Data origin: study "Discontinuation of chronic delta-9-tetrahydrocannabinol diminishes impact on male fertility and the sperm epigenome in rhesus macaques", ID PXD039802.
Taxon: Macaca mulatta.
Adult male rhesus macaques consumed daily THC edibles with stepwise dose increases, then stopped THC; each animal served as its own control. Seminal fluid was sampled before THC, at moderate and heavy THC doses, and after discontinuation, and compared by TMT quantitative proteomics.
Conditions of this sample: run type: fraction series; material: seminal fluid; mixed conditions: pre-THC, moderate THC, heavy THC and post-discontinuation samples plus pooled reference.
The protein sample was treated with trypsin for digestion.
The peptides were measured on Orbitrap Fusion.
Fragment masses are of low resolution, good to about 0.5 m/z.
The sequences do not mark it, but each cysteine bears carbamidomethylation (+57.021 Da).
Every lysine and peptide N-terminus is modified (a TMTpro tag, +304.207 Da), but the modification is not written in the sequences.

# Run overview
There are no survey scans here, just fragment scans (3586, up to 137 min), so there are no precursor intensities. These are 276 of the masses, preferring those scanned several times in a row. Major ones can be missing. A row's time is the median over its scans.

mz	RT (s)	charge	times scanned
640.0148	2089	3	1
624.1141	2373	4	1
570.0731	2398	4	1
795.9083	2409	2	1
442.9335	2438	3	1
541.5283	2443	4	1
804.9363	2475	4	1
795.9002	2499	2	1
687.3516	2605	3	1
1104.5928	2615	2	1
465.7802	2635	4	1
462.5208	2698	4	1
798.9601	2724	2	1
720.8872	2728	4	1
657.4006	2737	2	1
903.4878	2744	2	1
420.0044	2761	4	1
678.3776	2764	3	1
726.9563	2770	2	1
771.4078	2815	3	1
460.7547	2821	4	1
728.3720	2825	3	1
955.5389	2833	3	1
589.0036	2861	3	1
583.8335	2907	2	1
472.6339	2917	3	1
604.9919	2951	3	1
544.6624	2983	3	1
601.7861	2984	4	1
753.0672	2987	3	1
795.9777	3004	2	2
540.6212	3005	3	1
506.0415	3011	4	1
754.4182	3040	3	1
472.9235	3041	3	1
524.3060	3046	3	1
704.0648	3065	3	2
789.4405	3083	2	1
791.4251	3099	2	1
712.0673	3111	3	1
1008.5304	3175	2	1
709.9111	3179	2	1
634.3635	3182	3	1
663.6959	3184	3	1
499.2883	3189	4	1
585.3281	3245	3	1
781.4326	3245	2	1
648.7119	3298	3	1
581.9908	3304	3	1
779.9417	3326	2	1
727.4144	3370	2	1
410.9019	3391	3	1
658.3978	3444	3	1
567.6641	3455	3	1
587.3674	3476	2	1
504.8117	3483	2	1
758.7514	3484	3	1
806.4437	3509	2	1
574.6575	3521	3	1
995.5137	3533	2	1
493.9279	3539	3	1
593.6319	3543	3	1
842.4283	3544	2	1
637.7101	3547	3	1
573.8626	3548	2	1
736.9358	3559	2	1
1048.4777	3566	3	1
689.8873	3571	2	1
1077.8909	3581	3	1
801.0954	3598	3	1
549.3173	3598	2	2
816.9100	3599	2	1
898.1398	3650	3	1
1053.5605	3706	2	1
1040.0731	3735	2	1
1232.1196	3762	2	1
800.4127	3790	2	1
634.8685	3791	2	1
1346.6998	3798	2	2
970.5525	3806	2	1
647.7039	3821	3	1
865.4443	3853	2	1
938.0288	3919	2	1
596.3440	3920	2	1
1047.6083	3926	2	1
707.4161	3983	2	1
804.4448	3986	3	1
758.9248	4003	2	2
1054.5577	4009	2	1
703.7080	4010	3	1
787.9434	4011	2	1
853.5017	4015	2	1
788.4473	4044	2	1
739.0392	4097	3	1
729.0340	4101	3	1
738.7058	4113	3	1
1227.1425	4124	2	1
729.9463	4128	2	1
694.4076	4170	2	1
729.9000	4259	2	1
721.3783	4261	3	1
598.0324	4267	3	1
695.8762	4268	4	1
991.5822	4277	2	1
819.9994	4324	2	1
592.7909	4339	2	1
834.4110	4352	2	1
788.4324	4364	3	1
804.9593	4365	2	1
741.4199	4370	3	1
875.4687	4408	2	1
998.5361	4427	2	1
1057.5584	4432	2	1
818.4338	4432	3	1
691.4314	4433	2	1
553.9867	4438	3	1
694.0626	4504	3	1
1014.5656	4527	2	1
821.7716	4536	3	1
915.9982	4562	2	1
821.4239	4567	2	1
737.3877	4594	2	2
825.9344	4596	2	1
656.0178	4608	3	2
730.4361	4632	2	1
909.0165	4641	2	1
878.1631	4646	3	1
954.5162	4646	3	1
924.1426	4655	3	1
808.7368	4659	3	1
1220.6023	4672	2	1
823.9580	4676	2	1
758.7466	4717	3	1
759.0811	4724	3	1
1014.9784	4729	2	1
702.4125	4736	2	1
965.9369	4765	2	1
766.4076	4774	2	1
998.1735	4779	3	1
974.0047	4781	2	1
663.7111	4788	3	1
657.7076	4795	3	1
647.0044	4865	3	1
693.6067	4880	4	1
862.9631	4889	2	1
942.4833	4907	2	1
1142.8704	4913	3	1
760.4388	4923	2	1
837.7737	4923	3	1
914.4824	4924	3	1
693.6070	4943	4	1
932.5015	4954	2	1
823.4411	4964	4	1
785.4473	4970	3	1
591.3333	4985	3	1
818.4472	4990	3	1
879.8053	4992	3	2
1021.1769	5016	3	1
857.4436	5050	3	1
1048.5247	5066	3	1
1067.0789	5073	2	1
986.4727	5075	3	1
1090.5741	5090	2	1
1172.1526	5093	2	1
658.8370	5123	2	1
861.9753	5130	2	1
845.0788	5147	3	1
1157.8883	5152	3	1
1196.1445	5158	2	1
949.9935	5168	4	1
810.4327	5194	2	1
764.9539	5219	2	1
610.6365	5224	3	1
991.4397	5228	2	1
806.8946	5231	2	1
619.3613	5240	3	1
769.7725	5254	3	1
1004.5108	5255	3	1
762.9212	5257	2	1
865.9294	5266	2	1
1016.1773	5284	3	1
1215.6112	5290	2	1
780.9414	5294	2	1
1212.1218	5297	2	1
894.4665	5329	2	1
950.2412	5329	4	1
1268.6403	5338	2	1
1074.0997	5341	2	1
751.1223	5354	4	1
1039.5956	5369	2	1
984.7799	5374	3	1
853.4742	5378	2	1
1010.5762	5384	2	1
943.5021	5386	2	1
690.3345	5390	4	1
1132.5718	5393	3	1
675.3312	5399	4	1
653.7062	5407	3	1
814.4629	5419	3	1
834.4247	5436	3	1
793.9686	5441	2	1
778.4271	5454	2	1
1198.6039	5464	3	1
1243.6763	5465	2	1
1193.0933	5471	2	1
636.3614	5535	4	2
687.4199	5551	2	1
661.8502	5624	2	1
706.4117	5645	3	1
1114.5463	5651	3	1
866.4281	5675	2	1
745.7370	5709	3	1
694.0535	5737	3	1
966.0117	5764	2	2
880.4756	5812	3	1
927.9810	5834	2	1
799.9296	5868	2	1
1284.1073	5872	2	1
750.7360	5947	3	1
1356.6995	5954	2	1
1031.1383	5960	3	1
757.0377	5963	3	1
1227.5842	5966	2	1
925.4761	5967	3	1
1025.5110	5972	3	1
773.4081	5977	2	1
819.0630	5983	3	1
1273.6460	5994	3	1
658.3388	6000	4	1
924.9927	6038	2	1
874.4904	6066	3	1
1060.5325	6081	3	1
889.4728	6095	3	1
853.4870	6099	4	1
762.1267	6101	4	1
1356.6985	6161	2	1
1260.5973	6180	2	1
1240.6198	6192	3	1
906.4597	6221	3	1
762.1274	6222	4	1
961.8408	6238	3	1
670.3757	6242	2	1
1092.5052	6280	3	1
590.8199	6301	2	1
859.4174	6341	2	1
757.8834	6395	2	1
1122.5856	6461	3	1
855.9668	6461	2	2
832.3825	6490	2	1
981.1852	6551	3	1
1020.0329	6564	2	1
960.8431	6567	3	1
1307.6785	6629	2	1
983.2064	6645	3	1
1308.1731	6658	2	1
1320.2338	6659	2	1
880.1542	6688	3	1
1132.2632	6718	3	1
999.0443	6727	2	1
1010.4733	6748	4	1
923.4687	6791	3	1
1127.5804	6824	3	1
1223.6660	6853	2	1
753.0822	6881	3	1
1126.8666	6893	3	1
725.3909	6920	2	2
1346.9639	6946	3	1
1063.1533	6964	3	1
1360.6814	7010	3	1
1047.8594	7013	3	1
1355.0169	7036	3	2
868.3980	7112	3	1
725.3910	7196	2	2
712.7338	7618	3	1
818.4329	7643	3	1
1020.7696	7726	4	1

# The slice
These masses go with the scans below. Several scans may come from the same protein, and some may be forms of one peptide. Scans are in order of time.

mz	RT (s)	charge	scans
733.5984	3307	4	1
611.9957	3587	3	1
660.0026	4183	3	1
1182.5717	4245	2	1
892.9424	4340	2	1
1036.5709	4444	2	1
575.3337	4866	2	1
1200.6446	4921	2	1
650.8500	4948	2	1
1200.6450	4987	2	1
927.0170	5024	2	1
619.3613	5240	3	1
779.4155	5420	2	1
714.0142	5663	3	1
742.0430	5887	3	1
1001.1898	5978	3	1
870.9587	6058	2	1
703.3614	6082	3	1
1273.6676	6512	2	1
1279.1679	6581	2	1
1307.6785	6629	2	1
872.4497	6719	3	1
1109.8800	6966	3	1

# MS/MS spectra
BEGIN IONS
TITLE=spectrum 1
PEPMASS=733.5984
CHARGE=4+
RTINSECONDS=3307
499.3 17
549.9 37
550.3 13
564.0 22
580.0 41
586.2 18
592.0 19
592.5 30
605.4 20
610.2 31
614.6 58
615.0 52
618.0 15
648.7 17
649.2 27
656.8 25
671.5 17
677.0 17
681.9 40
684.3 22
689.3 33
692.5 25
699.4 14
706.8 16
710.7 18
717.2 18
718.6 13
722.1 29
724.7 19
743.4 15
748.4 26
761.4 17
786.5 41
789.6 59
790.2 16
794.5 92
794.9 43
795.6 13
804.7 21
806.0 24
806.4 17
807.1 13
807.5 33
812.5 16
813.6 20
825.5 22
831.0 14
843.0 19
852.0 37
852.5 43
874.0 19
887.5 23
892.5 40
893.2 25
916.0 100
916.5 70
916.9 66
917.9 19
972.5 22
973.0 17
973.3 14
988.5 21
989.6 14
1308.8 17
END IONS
Fragment ions: 586.2 (y4) | 618.0 (y7(2+) +TDK) | 748.4 (y9(2+) +CT) | 806.0 (y10(2+) +D) | 887.5 (y11(2+) +Y) | 916.0 (y12(2+) +G) | 972.5 (y13(2+) +L) | 825.5 (b5) | 988.5 (b6 +Y) | 989.6 (b6 M+1)
Call: CVSSSYLGYDCTTDKCNHR, firm

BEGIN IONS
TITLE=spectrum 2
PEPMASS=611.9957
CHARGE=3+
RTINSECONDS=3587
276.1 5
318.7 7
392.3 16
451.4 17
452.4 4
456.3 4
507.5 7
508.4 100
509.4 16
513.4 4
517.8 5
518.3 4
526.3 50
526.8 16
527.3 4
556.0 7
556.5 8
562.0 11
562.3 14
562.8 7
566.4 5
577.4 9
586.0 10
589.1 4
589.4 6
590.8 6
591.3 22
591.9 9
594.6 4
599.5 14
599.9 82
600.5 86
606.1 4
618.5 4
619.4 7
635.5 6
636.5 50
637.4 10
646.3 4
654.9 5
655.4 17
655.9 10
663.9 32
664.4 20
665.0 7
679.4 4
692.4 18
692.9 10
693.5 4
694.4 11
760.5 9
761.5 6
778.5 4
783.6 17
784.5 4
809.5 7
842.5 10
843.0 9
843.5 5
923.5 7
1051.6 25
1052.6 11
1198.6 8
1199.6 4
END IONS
Fragment ions: 451.4 (y1 +K) | 508.4 (y2 +G) | 636.5 (y3 +Q) | 783.6 (y4 +F) | 392.3 (y4(2+)) | 456.3 (y5(2+) +Q) | 513.4 (y6(2+) +N) | 566.4 (b2 +NF) | 694.4 (b3 +Q) | 809.5 (b4 +D) | 923.5 (b5 +N) | 1051.6 (b6 +Q) | 526.3 (b6(2+)) | 1198.6 (b7 +F) | 599.9 (b7(2+)) | 663.9 (b8(2+) +Q) | 692.4 (b9(2+) +G) | 618.5 (y3-18) | 619.4 (y3-17) | 562.0 (y7-18(2+)) | 590.8 (b7-18(2+)) | 654.9 (b8-18(2+)) | 452.4 (y1 M+1) | 509.4 (y2 M+1) | 637.4 (y3 M+1) | 784.5 (y4 M+1) | 1052.6 (b6 M+1) | 1199.6 (b7 M+1)
Call: NFQDNQFQGK, firm

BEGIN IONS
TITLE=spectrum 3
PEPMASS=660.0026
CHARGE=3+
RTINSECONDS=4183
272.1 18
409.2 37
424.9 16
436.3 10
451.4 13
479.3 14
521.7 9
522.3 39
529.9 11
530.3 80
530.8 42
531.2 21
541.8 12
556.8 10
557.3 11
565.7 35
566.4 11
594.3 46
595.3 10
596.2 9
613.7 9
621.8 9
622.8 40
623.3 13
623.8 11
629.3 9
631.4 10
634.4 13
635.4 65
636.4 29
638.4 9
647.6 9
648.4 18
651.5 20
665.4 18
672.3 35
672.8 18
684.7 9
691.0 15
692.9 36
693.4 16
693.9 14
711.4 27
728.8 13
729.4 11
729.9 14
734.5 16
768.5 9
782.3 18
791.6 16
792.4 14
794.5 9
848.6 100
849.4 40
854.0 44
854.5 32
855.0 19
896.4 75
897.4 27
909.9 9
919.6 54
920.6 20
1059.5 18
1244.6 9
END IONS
Fragment ions: 272.1 (y2 +PR) | 409.2 (y3 +H) | 522.3 (y4 +L) | 635.4 (y5 +L) | 734.5 (y6 +V) | 791.6 (y7 +G) | 848.6 (y8 +G) | 424.9 (y8(2+)) | 919.6 (y9 +A) | 541.8 (y10(2+) +Y) | 634.4 (y12(2+) +AN) | 436.3 (b1 +M) | 711.4 (b3 +CD) | 782.3 (b4 +A) | 896.4 (b5 +N) | 1059.5 (b6 +Y) | 530.3 (b6(2+)) | 565.7 (b7(2+) +A) | 594.3 (b8(2+) +G) | 1244.6 (b9 +G) | 622.8 (b9(2+)) | 672.3 (b10(2+) +V) | 728.8 (b11(2+) +L) | 854.0 (b13(2+) +LH) | 556.8 (b7-18(2+)) | 636.4 (y5 M+1) | 849.4 (y8 M+1) | 897.4 (b5 M+1) | 920.6 (y9 M+1)
Call: MCDANYAGGVLLHPR, firm

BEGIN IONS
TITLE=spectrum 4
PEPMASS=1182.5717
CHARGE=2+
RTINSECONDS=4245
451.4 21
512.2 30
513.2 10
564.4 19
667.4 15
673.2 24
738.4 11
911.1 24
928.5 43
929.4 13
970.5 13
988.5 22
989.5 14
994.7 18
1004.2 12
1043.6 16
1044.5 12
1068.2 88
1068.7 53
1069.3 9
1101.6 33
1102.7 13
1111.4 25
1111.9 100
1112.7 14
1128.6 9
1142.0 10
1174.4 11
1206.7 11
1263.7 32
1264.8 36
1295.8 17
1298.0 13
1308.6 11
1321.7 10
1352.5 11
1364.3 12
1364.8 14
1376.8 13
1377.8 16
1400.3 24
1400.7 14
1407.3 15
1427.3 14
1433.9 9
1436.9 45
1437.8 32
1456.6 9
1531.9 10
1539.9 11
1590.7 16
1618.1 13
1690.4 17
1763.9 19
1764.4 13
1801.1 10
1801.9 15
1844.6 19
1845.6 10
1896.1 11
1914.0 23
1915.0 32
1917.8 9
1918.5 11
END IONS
Fragment ions: 451.4 (y1 +K) | 667.4 (y3 +TD) | 928.5 (y5 +CT) | 1043.6 (y6 +D) | 1206.7 (y7 +Y) | 1263.7 (y8 +G) | 1376.8 (y9 +L) | 1539.9 (y10 +Y) | 564.4 (b2 +CV) | 738.4 (b4 +SS) | 988.5 (b6 +SY) | 1101.6 (b7 +L) | 1321.7 (b9 +GY) | 1436.9 (b10 +D) | 970.5 (b6-18) | 929.4 (y5 M+1) | 989.5 (b6 M+1) | 1044.5 (y6 M+1) | 1102.7 (b7 M+1) | 1437.8 (b10 M+1)
Call: CVSSSYLGYDCTTDK, firm

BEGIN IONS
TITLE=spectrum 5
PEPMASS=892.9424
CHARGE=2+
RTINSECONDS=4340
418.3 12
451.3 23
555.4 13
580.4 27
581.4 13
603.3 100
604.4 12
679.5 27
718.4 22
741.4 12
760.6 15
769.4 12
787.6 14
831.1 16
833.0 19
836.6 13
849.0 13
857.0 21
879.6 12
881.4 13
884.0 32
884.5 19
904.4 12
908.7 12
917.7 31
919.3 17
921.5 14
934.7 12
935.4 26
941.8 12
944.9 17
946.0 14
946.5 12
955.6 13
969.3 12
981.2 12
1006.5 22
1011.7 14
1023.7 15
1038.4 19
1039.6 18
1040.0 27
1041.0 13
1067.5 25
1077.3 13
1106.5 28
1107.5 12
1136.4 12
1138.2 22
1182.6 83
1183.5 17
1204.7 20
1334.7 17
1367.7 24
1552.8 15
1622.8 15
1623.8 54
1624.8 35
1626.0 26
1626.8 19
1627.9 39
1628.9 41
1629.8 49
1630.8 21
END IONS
Fragment ions: 603.3 (y5) | 881.4 (y7 +YD) | 555.4 (b2 +SY) | 904.4 (b5 +YSV) | 1182.6 (b7 +YD) | 718.4 (b3 or y6) | 1067.5 (y9 or b6) | 884.0 (parent-18(2+)) | 604.4 (y5 M+1) | 1183.5 (b7 M+1)
Call: SYYSVYDLSNNR, good

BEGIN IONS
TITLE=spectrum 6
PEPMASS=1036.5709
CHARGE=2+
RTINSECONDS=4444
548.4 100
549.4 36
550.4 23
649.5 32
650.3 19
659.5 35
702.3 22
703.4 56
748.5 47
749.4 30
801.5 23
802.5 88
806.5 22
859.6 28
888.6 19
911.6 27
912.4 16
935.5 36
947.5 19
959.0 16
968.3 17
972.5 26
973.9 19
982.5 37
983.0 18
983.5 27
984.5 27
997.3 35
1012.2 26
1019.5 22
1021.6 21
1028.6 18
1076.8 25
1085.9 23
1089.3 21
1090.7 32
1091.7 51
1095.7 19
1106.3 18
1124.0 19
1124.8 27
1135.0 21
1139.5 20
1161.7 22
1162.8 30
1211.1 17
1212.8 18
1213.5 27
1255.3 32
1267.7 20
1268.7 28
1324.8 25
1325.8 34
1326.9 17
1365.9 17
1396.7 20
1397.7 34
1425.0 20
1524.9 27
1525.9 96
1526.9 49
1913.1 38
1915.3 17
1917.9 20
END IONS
Fragment ions: 548.4 (y2 +PK) | 1090.7 (y7) | 1161.7 (y8 +A) | 1324.8 (y9 +Y) | 550.4 (b2 +NM) | 649.5 (b3 +V) | 748.5 (b4 +V) | 911.6 (b5 +Y) | 982.5 (b6 +A) | 1267.7 (b9 +GVE) | 1396.7 (b10 +E) | 1524.9 (b11 +Q) | 659.5 (y3-17) | 1021.6 (b7-18) | 549.4 (y2 M+1) | 912.4 (b5 M+1)
Call: NMVVYAGVEEQPK, firm

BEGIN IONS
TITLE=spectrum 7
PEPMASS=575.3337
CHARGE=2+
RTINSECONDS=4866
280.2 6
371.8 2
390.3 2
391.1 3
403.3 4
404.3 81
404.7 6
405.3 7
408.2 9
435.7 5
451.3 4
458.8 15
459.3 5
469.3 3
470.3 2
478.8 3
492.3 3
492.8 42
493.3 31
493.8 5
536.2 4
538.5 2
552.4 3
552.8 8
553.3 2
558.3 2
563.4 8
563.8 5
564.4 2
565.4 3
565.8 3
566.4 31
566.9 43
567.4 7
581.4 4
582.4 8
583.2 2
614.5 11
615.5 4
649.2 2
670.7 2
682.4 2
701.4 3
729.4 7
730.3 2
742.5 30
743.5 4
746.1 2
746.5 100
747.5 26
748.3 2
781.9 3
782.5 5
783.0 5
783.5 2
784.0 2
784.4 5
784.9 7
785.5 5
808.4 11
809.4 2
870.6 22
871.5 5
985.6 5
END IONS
Fragment ions: 280.2 (y2 +NF) | 408.2 (y3 +Q) | 536.2 (y4 +Q) | 746.5 (y6 +PL) | 404.3 (b1 +V) | 614.5 (b3 +PL) | 742.5 (b4 +Q) | 870.6 (b5 +Q) | 390.3 (y3-18) | 729.4 (y6-17) | 566.4 (parent-18(2+)) | 615.5 (b3 M+1) | 730.3 (y6-17 M+1) | 743.5 (b4 M+1) | 747.5 (y6 M+1) | 871.5 (b5 M+1)
Call: VPLQQNF, firm

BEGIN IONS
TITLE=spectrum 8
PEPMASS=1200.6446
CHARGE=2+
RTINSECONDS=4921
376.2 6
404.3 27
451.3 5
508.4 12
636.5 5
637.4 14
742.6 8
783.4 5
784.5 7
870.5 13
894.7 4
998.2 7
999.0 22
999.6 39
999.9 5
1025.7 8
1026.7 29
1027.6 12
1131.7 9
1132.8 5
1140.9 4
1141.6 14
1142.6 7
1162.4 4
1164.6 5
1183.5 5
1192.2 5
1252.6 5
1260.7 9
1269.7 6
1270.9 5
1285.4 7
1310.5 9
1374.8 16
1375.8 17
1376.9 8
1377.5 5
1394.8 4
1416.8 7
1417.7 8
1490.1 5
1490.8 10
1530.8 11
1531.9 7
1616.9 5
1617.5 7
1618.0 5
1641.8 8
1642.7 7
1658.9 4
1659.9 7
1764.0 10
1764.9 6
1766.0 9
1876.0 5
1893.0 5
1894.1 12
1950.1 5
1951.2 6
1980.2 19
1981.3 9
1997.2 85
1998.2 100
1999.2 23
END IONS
Fragment ions: 451.3 (y1 +K) | 508.4 (y2 +G) | 636.5 (y3 +Q) | 783.4 (y4 +F) | 1026.7 (y6 +N[Deamidated]Q) | 1141.6 (y7 +D) | 1269.7 (y8 +Q) | 1416.8 (y9 +F) | 1530.8 (y10 +N) | 1658.9 (y11 +Q) | 1997.2 (y14 +PLQ) | 999.0 (y14(2+)) | 404.3 (b1 +V) | 742.6 (b4 +PLQ) | 870.5 (b5 +Q) | 1131.7 (b7 +NF) | 1374.8 (b9 +QD) | 1618.0 (b11 +N[Deamidated]Q) | 1764.9 (b12 +F) | 1893.0 (b13 +Q) | 1950.1 (b14 +G) | 1252.6 (y8-17) | 1641.8 (y11-17) | 1876.0 (b13-17) | 376.2 (a1) | 1027.6 (y6 M+1) | 1132.8 (b7 M+1) | 1142.6 (y7 M+1) | 1531.9 (y10 M+1) | 1642.7 (y11-17 M+1) | 1951.2 (b14 M+1) | 1998.2 (y14 M+1)
Call: VPLQQNFQDN[Deamidated]QFQGK, tentative; alternatively VPLQQNFQDNQFQ[Deamidated]GK, speculative; alternatively VPLQQNFQDNQ[Deamidated]FQGK, speculative; alternatively VPLQQNFQ[Deamidated]DNQFQGK, speculative
The peaks do not settle the modification site.

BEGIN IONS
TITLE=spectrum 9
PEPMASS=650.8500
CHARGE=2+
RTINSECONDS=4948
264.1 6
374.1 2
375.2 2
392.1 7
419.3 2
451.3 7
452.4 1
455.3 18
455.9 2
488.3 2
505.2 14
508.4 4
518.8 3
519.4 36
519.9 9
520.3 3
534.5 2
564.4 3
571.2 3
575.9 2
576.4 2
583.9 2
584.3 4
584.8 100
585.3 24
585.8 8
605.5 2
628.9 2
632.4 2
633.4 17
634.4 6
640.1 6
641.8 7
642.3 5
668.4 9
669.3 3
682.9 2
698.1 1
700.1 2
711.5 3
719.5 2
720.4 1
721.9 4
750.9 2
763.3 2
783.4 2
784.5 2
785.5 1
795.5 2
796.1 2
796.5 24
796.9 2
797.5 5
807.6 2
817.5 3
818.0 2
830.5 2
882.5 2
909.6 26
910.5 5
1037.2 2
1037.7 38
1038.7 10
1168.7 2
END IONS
Fragment ions: 264.1 (y2 +MN) | 392.1 (y3 +Q) | 505.2 (y4 +L) | 668.4 (y5 +Y) | 882.5 (y7 +TL) | 419.3 (b1 +N) | 520.3 (b2 +T) | 633.4 (b3 +L) | 796.5 (b4 +Y) | 909.6 (b5 +L) | 1037.7 (b6 +Q) | 1168.7 (b7 +M) | 375.2 (y3-17) | 488.3 (y4-17) | 641.8 (parent-18(2+)) | 634.4 (b3 M+1) | 669.3 (y5 M+1) | 910.5 (b5 M+1) | 1038.7 (b6 M+1)
Call: NTLYLQMN, firm

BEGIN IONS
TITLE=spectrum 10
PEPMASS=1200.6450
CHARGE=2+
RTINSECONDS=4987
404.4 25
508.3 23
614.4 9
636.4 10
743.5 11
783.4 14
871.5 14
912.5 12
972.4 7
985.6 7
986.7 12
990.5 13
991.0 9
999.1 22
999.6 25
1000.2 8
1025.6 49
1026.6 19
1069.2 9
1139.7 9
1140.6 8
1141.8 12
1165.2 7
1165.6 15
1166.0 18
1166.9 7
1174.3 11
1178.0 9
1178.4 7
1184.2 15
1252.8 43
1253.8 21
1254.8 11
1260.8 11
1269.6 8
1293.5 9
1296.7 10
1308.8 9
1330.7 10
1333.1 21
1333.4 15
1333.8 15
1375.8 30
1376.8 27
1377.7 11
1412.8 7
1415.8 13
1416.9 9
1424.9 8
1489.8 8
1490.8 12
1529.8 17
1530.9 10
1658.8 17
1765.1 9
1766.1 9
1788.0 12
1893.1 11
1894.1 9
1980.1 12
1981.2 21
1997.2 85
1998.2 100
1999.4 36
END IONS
Against scan 2, this peptide measures about 566.31 Da heavier. Shared peaks include that scan's y2, y3 and y4. Shifted by that mass: that scan's b3 to 1260.8 (b8 here), b4 to 1375.8 (b9 here), b5 to 1489.8 (b10 here), b7 to 1765.1 (b12 here).
Fragment ions: 508.3 (y2 +GK) | 636.4 (y3 +Q) | 783.4 (y4 +F) | 1025.6 (y6 +NQ) | 1415.8 (y9 +FQD) | 1529.8 (y10 +N) | 1997.2 (y14) | 999.1 (y14(2+)) | 404.4 (b1 +V) | 614.4 (b3 +PL) | 743.5 (b4 +Q[Deamidated]) | 871.5 (b5 +Q) | 985.6 (b6 +N) | 1260.8 (b8 +FQ) | 1375.8 (b9 +D) | 1489.8 (b10 +N) | 1765.1 (b12 +QF) | 1893.1 (b13 +Q) | 1980.1 (y14-17) | 1026.6 (y6 M+1) | 1376.8 (b9 M+1) | 1416.9 (y9 M+1) | 1530.9 (y10 M+1) | 1766.1 (b12 M+1) | 1894.1 (b13 M+1) | 1998.2 (y14 M+1)
Call: VPLQ[Deamidated]QNFQDNQFQGK, tentative; alternatively VPLQQ[Deamidated]NFQDNQFQGK, speculative
The peaks do not settle the modification site.

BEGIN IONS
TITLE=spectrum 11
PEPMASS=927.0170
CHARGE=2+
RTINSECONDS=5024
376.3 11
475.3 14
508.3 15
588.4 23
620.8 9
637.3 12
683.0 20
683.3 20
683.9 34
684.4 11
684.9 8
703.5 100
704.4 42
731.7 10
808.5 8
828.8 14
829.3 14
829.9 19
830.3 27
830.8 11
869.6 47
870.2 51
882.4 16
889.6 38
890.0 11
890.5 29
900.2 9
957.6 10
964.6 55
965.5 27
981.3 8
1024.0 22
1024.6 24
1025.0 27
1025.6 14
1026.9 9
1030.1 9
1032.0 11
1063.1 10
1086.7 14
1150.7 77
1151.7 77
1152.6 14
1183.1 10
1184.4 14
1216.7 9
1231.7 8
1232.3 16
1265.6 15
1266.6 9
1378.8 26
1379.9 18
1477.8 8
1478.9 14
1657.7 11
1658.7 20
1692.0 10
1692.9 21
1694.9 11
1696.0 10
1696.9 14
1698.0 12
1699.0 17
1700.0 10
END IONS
Fragment ions: 508.3 (y2 +GK) | 637.3 (y3 +E) | 964.6 (y6 +PTE) | 1150.7 (y7 +W) | 1265.6 (y8 +D) | 1378.8 (y9 +I) | 1477.8 (y10 +V) | 376.3 (b1 +A) | 475.3 (b2 +V) | 588.4 (b3 +I) | 703.5 (b4 +D) | 889.6 (b5 +W) | 1216.7 (b8 +PTE) | 704.4 (b4 M+1) | 965.5 (y6 M+1) | 1266.6 (y8 M+1) | 1379.9 (y9 M+1)
Call: AVIDWPTEEGK, firm

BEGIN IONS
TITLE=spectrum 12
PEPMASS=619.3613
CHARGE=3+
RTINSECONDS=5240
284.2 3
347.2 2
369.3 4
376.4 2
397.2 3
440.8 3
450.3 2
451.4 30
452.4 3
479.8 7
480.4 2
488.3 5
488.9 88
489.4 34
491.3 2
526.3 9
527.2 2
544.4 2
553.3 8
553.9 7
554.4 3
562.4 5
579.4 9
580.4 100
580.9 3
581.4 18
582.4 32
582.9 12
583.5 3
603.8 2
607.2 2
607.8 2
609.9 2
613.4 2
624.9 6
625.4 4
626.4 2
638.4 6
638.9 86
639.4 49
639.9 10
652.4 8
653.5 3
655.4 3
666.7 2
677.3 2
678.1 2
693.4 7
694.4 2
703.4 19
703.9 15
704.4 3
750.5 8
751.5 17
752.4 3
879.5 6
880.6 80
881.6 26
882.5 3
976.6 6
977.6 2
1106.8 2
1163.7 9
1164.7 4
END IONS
Fragment ions: 451.4 (y1 +K) | 580.4 (y2 +E) | 693.4 (y3 +I) | 750.5 (y4 +G) | 879.5 (y5 +E) | 976.6 (y6 +P) | 488.9 (y6(2+)) | 553.3 (y7(2+) +E) | 652.4 (b3 +SFL) | 751.5 (b4 +V) | 880.6 (b5 +E) | 977.6 (b6 +P) | 1163.7 (b8 +EG) | 582.4 (b8(2+)) | 638.9 (b9(2+) +I) | 703.4 (b10(2+) +E) | 562.4 (y2-18) | 452.4 (y1 M+1) | 653.5 (b3 M+1) | 752.4 (b4 M+1) | 881.6 (b5 M+1) | 1164.7 (b8 M+1)
Call: SFLVEPEGIEK, firm

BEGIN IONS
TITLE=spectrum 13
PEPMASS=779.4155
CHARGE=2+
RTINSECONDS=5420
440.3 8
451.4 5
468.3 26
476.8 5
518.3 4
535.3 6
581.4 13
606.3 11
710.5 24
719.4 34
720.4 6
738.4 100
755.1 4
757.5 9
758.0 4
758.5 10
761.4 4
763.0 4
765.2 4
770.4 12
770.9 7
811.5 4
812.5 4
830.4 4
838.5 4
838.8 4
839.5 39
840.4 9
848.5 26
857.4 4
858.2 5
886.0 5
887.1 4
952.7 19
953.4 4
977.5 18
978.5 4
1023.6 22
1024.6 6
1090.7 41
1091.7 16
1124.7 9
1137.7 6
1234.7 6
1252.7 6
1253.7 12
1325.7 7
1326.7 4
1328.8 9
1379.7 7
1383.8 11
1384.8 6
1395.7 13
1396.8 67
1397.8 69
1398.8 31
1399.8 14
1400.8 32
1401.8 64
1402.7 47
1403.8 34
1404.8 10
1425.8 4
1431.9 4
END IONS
Fragment ions: 535.3 (y4) | 606.3 (y5 +A) | 719.4 (y6 +I) | 848.5 (y7 +E) | 977.5 (y8 +E) | 1090.7 (y9 +L) | 468.3 (b1 +Y) | 581.4 (b2 +L) | 710.5 (b3 +E) | 839.5 (b4 +E) | 952.7 (b5 +I) | 1023.6 (b6 +A) | 1124.7 (b7 +T) | 1252.7 (b8 +Q) | 1383.8 (b9 +M) | 518.3 (y4-17) | 830.4 (y7-18) | 1234.7 (b8-18) | 440.3 (a1) | 811.5 (a4) | 770.4 (parent-18(2+)) | 720.4 (y6 M+1) | 840.4 (b4 M+1) | 978.5 (y8 M+1) | 1024.6 (b6 M+1) | 1091.7 (y9 M+1) | 1384.8 (b9 M+1)
Call: YLEEIATQMR, firm

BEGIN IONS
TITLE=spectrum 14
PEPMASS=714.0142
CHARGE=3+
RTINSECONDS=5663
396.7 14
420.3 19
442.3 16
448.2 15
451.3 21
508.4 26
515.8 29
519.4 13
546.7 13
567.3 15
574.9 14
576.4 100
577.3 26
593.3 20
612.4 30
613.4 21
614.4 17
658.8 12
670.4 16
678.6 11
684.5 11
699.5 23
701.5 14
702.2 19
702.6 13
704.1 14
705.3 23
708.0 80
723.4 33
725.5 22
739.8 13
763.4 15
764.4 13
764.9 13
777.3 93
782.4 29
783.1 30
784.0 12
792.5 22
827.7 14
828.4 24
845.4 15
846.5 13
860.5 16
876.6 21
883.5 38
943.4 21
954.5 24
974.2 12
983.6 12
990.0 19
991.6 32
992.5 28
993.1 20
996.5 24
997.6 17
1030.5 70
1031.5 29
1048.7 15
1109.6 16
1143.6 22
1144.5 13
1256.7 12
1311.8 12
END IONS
Fragment ions: 448.2 (y3 +SWR) | 519.4 (y4 +A) | 828.4 (y7 +DHG) | 943.4 (y8 +D) | 1030.5 (y9 +S) | 515.8 (y9(2+)) | 1143.6 (y10 +L) | 1256.7 (y11 +L) | 860.5 (y15(2+)) | 420.3 (b1 +D) | 723.4 (b4 +GVF) | 883.5 (b5 +C) | 996.5 (b6 +L) | 1109.6 (b7 +L) | 1311.8 (b9 +SD) | 974.2 (b15-18(2+)) | 576.4 (y5 or b3) | 782.4 (y13(2+) or b11(2+)) | 708.0 (parent-18(3+)) | 997.6 (b6 M+1) | 1031.5 (y9 M+1) | 1144.5 (y10 M+1)
Call: DGVFCLLSDDHGASWR via the M+1 peak, good

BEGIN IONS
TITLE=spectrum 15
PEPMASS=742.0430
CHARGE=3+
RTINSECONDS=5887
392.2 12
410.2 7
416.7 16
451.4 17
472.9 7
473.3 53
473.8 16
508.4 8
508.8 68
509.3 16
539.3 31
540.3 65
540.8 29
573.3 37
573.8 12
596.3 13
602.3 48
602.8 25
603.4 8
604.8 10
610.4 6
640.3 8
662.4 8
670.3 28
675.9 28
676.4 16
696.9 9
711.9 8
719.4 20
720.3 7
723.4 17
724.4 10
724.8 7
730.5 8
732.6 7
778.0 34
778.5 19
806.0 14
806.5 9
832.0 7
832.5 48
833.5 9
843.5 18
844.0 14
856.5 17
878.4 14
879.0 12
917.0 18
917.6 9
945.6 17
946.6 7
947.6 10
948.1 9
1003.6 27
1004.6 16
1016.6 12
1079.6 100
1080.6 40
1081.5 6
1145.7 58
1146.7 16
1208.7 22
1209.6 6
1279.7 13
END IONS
Fragment ions: 392.2 (y3 +CGR) | 539.3 (y4 +F) | 670.3 (y5 +M) | 1079.6 (y9) | 540.3 (y9(2+)) | 1208.7 (y10 +E) | 604.8 (y10(2+)) | 1279.7 (y11 +A) | 640.3 (y11(2+)) | 696.9 (y12(2+) +L) | 662.4 (b4) | 719.4 (b5 +G) | 832.5 (b6 +L) | 945.6 (b7 +L) | 1016.6 (b8 +A) | 1145.7 (b9 +E) | 778.0 (b13(2+)) | 843.5 (b14(2+) +M) | 917.0 (b15(2+) +F) | 723.4 (y6-18) | 573.3 (b9(2+) or b3-18) | 720.3 (b5 M+1) | 833.5 (b6 M+1) | 946.6 (b7 M+1) | 1080.6 (y9 M+1) | 1146.7 (b9 M+1) | 1209.6 (y10 M+1)
Call: DGNAGLLAEPQIAMFCGR, firm

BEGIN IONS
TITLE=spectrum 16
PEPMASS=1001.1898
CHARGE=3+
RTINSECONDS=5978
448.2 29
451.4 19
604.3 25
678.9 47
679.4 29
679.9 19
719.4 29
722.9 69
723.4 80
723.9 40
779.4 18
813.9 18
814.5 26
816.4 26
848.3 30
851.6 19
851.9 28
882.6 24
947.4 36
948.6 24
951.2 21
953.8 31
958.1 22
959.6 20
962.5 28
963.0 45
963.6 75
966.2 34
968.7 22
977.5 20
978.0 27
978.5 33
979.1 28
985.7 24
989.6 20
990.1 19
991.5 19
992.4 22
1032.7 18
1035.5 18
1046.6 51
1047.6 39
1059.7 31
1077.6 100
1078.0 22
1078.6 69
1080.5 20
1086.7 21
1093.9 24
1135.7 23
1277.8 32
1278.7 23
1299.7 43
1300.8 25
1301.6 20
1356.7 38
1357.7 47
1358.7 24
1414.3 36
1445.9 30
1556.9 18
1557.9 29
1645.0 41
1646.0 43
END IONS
Fragment ions: 448.2 (y3 +CIR) | 604.3 (y5 +GV) | 719.4 (y6 +D) | 848.3 (y7 +E) | 947.4 (y8 +V) | 1046.6 (y9 +V) | 1299.7 (y12 +PGV) | 1356.7 (y13 +G) | 678.9 (y13(2+)) | 1556.9 (y15 +SL) | 963.0 (y19(2+)) | 1135.7 (b8) | 1445.9 (b11 +PNV) | 851.9 (b14(2+) +SLG) | 978.5 (b17(2+) +PGV) | 1077.6 (b19(2+) +VV) | 1277.8 (b23(2+)) | 1357.7 (b24(2+) +C) | 1414.3 (b25(2+) +I) | 814.5 (b13-18(2+)) | 948.6 (y8 M+1) | 1047.6 (y9 M+1) | 1300.8 (y12 M+1)
Call: IGQN[Deamidated]CSIGPNVSLGPGVVVEDGVCIR, tentative; alternatively IGQ[Deamidated]NCSIGPNVSLGPGVVVEDGVCIR, speculative
The peaks do not settle the modification site.

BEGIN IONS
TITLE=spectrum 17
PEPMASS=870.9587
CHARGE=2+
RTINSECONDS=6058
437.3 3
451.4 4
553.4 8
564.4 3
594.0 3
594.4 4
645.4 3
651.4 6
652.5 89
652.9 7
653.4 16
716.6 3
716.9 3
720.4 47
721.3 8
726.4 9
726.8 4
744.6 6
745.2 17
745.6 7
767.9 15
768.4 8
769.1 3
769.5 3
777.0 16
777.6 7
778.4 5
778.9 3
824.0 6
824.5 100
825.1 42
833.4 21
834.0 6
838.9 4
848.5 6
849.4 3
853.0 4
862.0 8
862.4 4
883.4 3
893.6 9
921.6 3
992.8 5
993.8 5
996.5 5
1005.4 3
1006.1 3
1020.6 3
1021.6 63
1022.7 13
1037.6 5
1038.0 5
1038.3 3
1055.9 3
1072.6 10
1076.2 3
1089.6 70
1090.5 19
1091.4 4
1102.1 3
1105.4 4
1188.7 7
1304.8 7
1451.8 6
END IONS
Fragment ions: 437.3 (y4) | 720.4 (y7 +PGE) | 848.5 (y8 +Q) | 1089.6 (y11 +PGS) | 1188.7 (y12 +V) | 553.4 (b2 +TF) | 652.5 (b3 +V) | 893.6 (b6 +PGS) | 1021.6 (b7 +Q) | 1304.8 (b10 +PGE) | 1451.8 (b11 +F) | 1072.6 (y11-17) | 862.0 (parent-18(2+)) | 721.3 (y7 M+1) | 849.4 (y8 M+1) | 1022.7 (b7 M+1) | 1090.5 (y11 M+1)
Call: TFVPGSQPGEFTLG, firm

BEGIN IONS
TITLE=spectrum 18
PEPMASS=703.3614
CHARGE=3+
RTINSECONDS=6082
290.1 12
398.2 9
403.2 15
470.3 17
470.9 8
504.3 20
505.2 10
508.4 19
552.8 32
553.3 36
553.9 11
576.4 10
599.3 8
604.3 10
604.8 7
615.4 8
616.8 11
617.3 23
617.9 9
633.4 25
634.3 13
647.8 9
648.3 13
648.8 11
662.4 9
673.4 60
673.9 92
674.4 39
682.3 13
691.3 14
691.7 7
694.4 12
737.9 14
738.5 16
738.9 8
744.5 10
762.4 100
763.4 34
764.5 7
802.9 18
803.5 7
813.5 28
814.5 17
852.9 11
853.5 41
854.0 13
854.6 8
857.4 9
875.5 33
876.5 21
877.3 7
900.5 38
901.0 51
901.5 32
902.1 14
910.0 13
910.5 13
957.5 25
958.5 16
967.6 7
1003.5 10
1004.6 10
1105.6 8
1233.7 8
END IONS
Fragment ions: 290.1 (y2 +DR) | 403.2 (y3 +I) | 504.3 (y4 +T) | 633.4 (y5 +E) | 762.4 (y6 +E) | 875.5 (y7 +I) | 576.4 (y9(2+) +FQ[Deamidated]) | 604.8 (y10(2+) +G) | 648.3 (y11(2+) +S) | 599.3 (b2 +YM) | 813.5 (b4 +TI) | 900.5 (b5 +S) | 957.5 (b6 +G) | 552.8 (b7(2+) +F) | 1233.7 (b8 +Q[Deamidated]) | 617.3 (b8(2+)) | 673.9 (b9(2+) +I) | 738.5 (b10(2+) +E) | 802.9 (b11(2+) +E) | 853.5 (b12(2+) +T) | 910.0 (b13(2+) +I) | 967.6 (b14(2+) +D) | 615.4 (y5-18) | 744.5 (y6-18) | 901.0 (b13-18(2+)) | 634.3 (y5 M+1) | 763.4 (y6 M+1) | 814.5 (b4 M+1) | 876.5 (y7 M+1) | 958.5 (b6 M+1)
Call: YMTISGFQ[Deamidated]IEETIDR, tentative; alternatively YMTISGFQIEETIDR via the M+1 peak, speculative
A deamidated peptide is hard to tell from a heavier isotope of the unmodified one.

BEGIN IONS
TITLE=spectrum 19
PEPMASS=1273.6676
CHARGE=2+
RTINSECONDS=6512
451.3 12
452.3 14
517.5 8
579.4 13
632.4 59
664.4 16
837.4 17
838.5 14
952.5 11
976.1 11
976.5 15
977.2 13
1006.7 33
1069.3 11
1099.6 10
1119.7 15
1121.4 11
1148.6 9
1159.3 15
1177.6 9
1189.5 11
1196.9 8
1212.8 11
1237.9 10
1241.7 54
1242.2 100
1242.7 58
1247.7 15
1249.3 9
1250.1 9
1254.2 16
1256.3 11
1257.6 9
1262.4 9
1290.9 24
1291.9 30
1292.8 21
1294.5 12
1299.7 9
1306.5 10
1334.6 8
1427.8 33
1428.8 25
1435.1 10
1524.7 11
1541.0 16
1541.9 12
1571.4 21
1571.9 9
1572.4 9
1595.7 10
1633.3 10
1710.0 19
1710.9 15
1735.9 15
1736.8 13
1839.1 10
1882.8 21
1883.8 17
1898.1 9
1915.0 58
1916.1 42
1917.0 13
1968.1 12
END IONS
Fragment ions: none
Call: no peptide assigned

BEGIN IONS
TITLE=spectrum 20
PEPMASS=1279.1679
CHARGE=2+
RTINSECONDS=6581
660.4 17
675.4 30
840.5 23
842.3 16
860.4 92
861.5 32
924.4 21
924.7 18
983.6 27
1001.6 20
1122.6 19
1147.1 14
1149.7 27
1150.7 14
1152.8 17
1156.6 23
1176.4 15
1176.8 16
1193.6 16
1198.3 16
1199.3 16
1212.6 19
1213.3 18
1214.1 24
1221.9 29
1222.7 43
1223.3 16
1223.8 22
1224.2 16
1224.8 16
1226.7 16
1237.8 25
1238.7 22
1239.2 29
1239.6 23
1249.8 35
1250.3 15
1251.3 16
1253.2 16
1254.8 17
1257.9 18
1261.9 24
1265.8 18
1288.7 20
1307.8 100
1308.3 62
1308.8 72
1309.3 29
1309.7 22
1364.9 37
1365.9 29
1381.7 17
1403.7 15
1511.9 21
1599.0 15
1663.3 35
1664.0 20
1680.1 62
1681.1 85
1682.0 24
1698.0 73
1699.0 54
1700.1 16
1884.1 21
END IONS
Fragment ions: 860.4 (y7) | 1193.6 (y10 +FSV) | 675.4 (b4) | 1152.8 (b8) | 1265.8 (b9 +I) | 1364.9 (b10 +V) | 1511.9 (b11 +F) | 1599.0 (b12 +S) | 1698.0 (b13 +V) | 842.3 (y7-18) | 1680.1 (b13-18) | 1237.8 (a9) | 861.5 (y7 M+1) | 1365.9 (b10 M+1) | 1699.0 (b13 M+1)
Call: SLGLPENHIVFSVPIDQCID, good

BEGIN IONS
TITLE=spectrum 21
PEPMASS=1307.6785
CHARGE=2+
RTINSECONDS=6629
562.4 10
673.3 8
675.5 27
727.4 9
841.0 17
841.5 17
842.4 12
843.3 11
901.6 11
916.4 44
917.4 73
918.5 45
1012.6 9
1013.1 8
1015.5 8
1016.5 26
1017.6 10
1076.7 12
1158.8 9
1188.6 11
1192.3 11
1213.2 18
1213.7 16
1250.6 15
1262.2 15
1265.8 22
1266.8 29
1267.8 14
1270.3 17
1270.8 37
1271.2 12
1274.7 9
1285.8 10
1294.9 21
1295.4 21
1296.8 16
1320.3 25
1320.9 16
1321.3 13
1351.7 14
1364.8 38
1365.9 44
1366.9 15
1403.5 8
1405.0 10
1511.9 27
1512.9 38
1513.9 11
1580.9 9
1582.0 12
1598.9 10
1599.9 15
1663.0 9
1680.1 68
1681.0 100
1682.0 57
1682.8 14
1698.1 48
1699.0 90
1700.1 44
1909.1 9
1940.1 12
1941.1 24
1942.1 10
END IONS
Against scan 20, the neutral mass is about 57.02 Da heavier. Shared peaks include that scan's b4, b9, b10, b11, b12 and b13. Moved by the same mass: that scan's y7 to 917.4 (y8 here), y10 to 1250.6 (y11 here).
Fragment ions: 917.4 (y8) | 1016.5 (y9 +V) | 1250.6 (y11 +FS) | 1599.9 (y14 +HIV) | 1940.1 (y17 +PEN) | 562.4 (b3 +SLG) | 675.5 (b4 +L) | 901.6 (b6 +PE) | 1015.5 (b7 +N) | 1265.8 (b9 +HI) | 1364.8 (b10 +V) | 1511.9 (b11 +F) | 1598.9 (b12 +S) | 1698.1 (b13 +V) | 1270.3 (b20(2+)) | 1580.9 (b12-18) | 1582.0 (b12-17) | 1680.1 (b13-18) | 1681.0 (b13-17) | 918.5 (y8 M+1) | 1017.6 (y9 M+1) | 1682.0 (b13-17 M+1)
Call: SLGLPENHIVFSVPIDQCIDG, firm

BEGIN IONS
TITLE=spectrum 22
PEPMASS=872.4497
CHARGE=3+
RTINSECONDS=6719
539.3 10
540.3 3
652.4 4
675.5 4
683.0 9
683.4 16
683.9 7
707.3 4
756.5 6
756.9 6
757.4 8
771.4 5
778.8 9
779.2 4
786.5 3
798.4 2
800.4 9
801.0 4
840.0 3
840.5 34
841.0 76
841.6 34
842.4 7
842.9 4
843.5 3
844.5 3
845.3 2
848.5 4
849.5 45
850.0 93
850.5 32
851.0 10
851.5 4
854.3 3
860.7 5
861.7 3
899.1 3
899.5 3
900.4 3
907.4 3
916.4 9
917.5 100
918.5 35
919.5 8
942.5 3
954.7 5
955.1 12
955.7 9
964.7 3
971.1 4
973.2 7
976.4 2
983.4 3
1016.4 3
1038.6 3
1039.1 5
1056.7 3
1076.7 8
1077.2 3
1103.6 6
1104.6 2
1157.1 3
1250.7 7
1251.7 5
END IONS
Against scan 21, this peptide measures about 0.98 Da heavier. Recurring here: that scan's b4, y8 and y11.
Fragment ions: 707.3 (y6) | 917.5 (y8 +PI) | 1250.7 (y11 +FSV) | 971.1 (y17(2+)) | 675.5 (b4) | 683.4 (b10(2+)) | 756.9 (b11(2+) +F) | 850.0 (b13(2+) +SV) | 955.1 (b15(2+) +PI) | 1076.7 (b17(2+) +DQ) | 841.0 (b13-18(2+)) | 800.4 (y14(2+) or b12(2+)) | 918.5 (y8 M+1) | 1251.7 (y11 M+1)
Call: SLGLPEN[Deamidated]HIVFSVPIDQCIDG, tentative

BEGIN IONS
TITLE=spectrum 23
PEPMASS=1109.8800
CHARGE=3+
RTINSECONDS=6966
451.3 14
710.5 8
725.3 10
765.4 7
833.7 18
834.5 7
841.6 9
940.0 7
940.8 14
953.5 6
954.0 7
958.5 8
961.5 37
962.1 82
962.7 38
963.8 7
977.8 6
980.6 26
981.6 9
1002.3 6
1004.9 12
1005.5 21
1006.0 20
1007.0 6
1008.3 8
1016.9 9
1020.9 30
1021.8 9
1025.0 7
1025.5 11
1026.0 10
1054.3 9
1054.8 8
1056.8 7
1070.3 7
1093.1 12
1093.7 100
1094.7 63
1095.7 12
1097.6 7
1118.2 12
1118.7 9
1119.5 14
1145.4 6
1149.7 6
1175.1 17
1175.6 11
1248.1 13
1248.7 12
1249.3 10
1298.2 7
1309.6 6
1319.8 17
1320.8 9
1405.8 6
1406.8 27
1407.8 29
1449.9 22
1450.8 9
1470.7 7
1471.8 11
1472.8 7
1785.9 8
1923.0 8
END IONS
Fragment ions: 451.3 (y1 +K) | 710.5 (y3 +CV) | 841.6 (y4 +M) | 1470.7 (y9) | 961.5 (y13(2+)) | 1004.9 (y14(2+) +S) | 1118.2 (y16(2+) +PE) | 1248.1 (y18(2+) +FL) | 980.6 (b6) | 1093.7 (b7 +L) | 1319.8 (b9 +PE) | 1406.8 (b10 +S) | 1309.6 (b20(2+)) | 962.7 (b6-18) | 963.8 (b6-18 M+1) | 981.6 (b6 M+1) | 1094.7 (b7 M+1) | 1320.8 (b9 M+1) | 1407.8 (b10 M+1)
Call: GADWVFLPESPPEQGWEEQMCVK, good

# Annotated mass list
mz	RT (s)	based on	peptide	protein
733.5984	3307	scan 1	CVSSSYLGYDCTTDKCNHR	ADAM2
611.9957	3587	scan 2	NFQDNQFQGK	LCN2
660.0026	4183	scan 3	MCDANYAGGVLLHPR	ADAM2
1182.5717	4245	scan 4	CVSSSYLGYDCTTDK	ADAM2
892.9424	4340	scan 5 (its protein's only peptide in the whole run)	SYYSVYDLSNNR	Gastricsin (A0A8J8Y3J1) (rests on one peptide)
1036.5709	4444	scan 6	NMVVYAGVEEQPK	PSME4
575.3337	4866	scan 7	VPLQQNF	LCN2
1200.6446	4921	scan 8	VPLQQNFQDN[Deamidated]QFQGK (site uncertain)	LCN2
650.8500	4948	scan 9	NTLYLQMN	Immunoglobulin heavy variable 3-15 (A0A5F8APD5)
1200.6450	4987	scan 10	VPLQ[Deamidated]QNFQDNQFQGK (site uncertain)	LCN2
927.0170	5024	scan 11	AVIDWPTEEGK	SCPEP1
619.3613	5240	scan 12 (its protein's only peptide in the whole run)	SFLVEPEGIEK	Ovostatin homolog 2-like (F6TLI5) (rests on one peptide)
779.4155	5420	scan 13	YLEEIATQMR	PFKP
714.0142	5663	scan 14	DGVFCLLSDDHGASWR via the M+1 peak	NEU1
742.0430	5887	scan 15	DGNAGLLAEPQIAMFCGR	Amyloid-beta A4 protein (A0A8J8XRV9)
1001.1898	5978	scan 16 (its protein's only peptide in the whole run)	IGQN[Deamidated]CSIGPNVSLGPGVVVEDGVCIR (uncertain)	mannose-1-phosphate guanylyltransferase (G7ML88), if the peptide is right (rests on one peptide)
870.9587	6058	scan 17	TFVPGSQPGEFTLG	LCN2
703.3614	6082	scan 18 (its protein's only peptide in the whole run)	YMTISGFQ[Deamidated]IEETIDR (uncertain)	ANXA5, if the peptide is right (rests on one peptide)
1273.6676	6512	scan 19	not assigned	-
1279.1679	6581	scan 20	SLGLPENHIVFSVPIDQCID	LCN2
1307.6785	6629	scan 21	SLGLPENHIVFSVPIDQCIDG	LCN2
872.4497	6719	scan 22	SLGLPEN[Deamidated]HIVFSVPIDQCIDG (uncertain)	LCN2, if the peptide is right
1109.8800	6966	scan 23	GADWVFLPESPPEQGWEEQMCVK	PFKP

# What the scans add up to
- Scans 1, 3 and 4: 3 peptides of Disintegrin and metalloproteinase domain-containing protein 2 (ADAM2, F7HJK0). These scans cover residues 286-300 and 606-624 of its 735 residues.
- Scans 2, 7, 8, 10, 17, 20 and 21: 6 peptides of Lipocalin 2 (LCN2, H9H4D4). These scans cover residues 75-89, 141-154 and 217-237 of its 237 residues. Scan 22 may belong here too.
- Scans 13 and 23: 2 peptides of ATP-dependent 6-phosphofructokinase (PFKP, H9FVT1). These scans cover residues 233-255 and 487-496 of its 784 residues.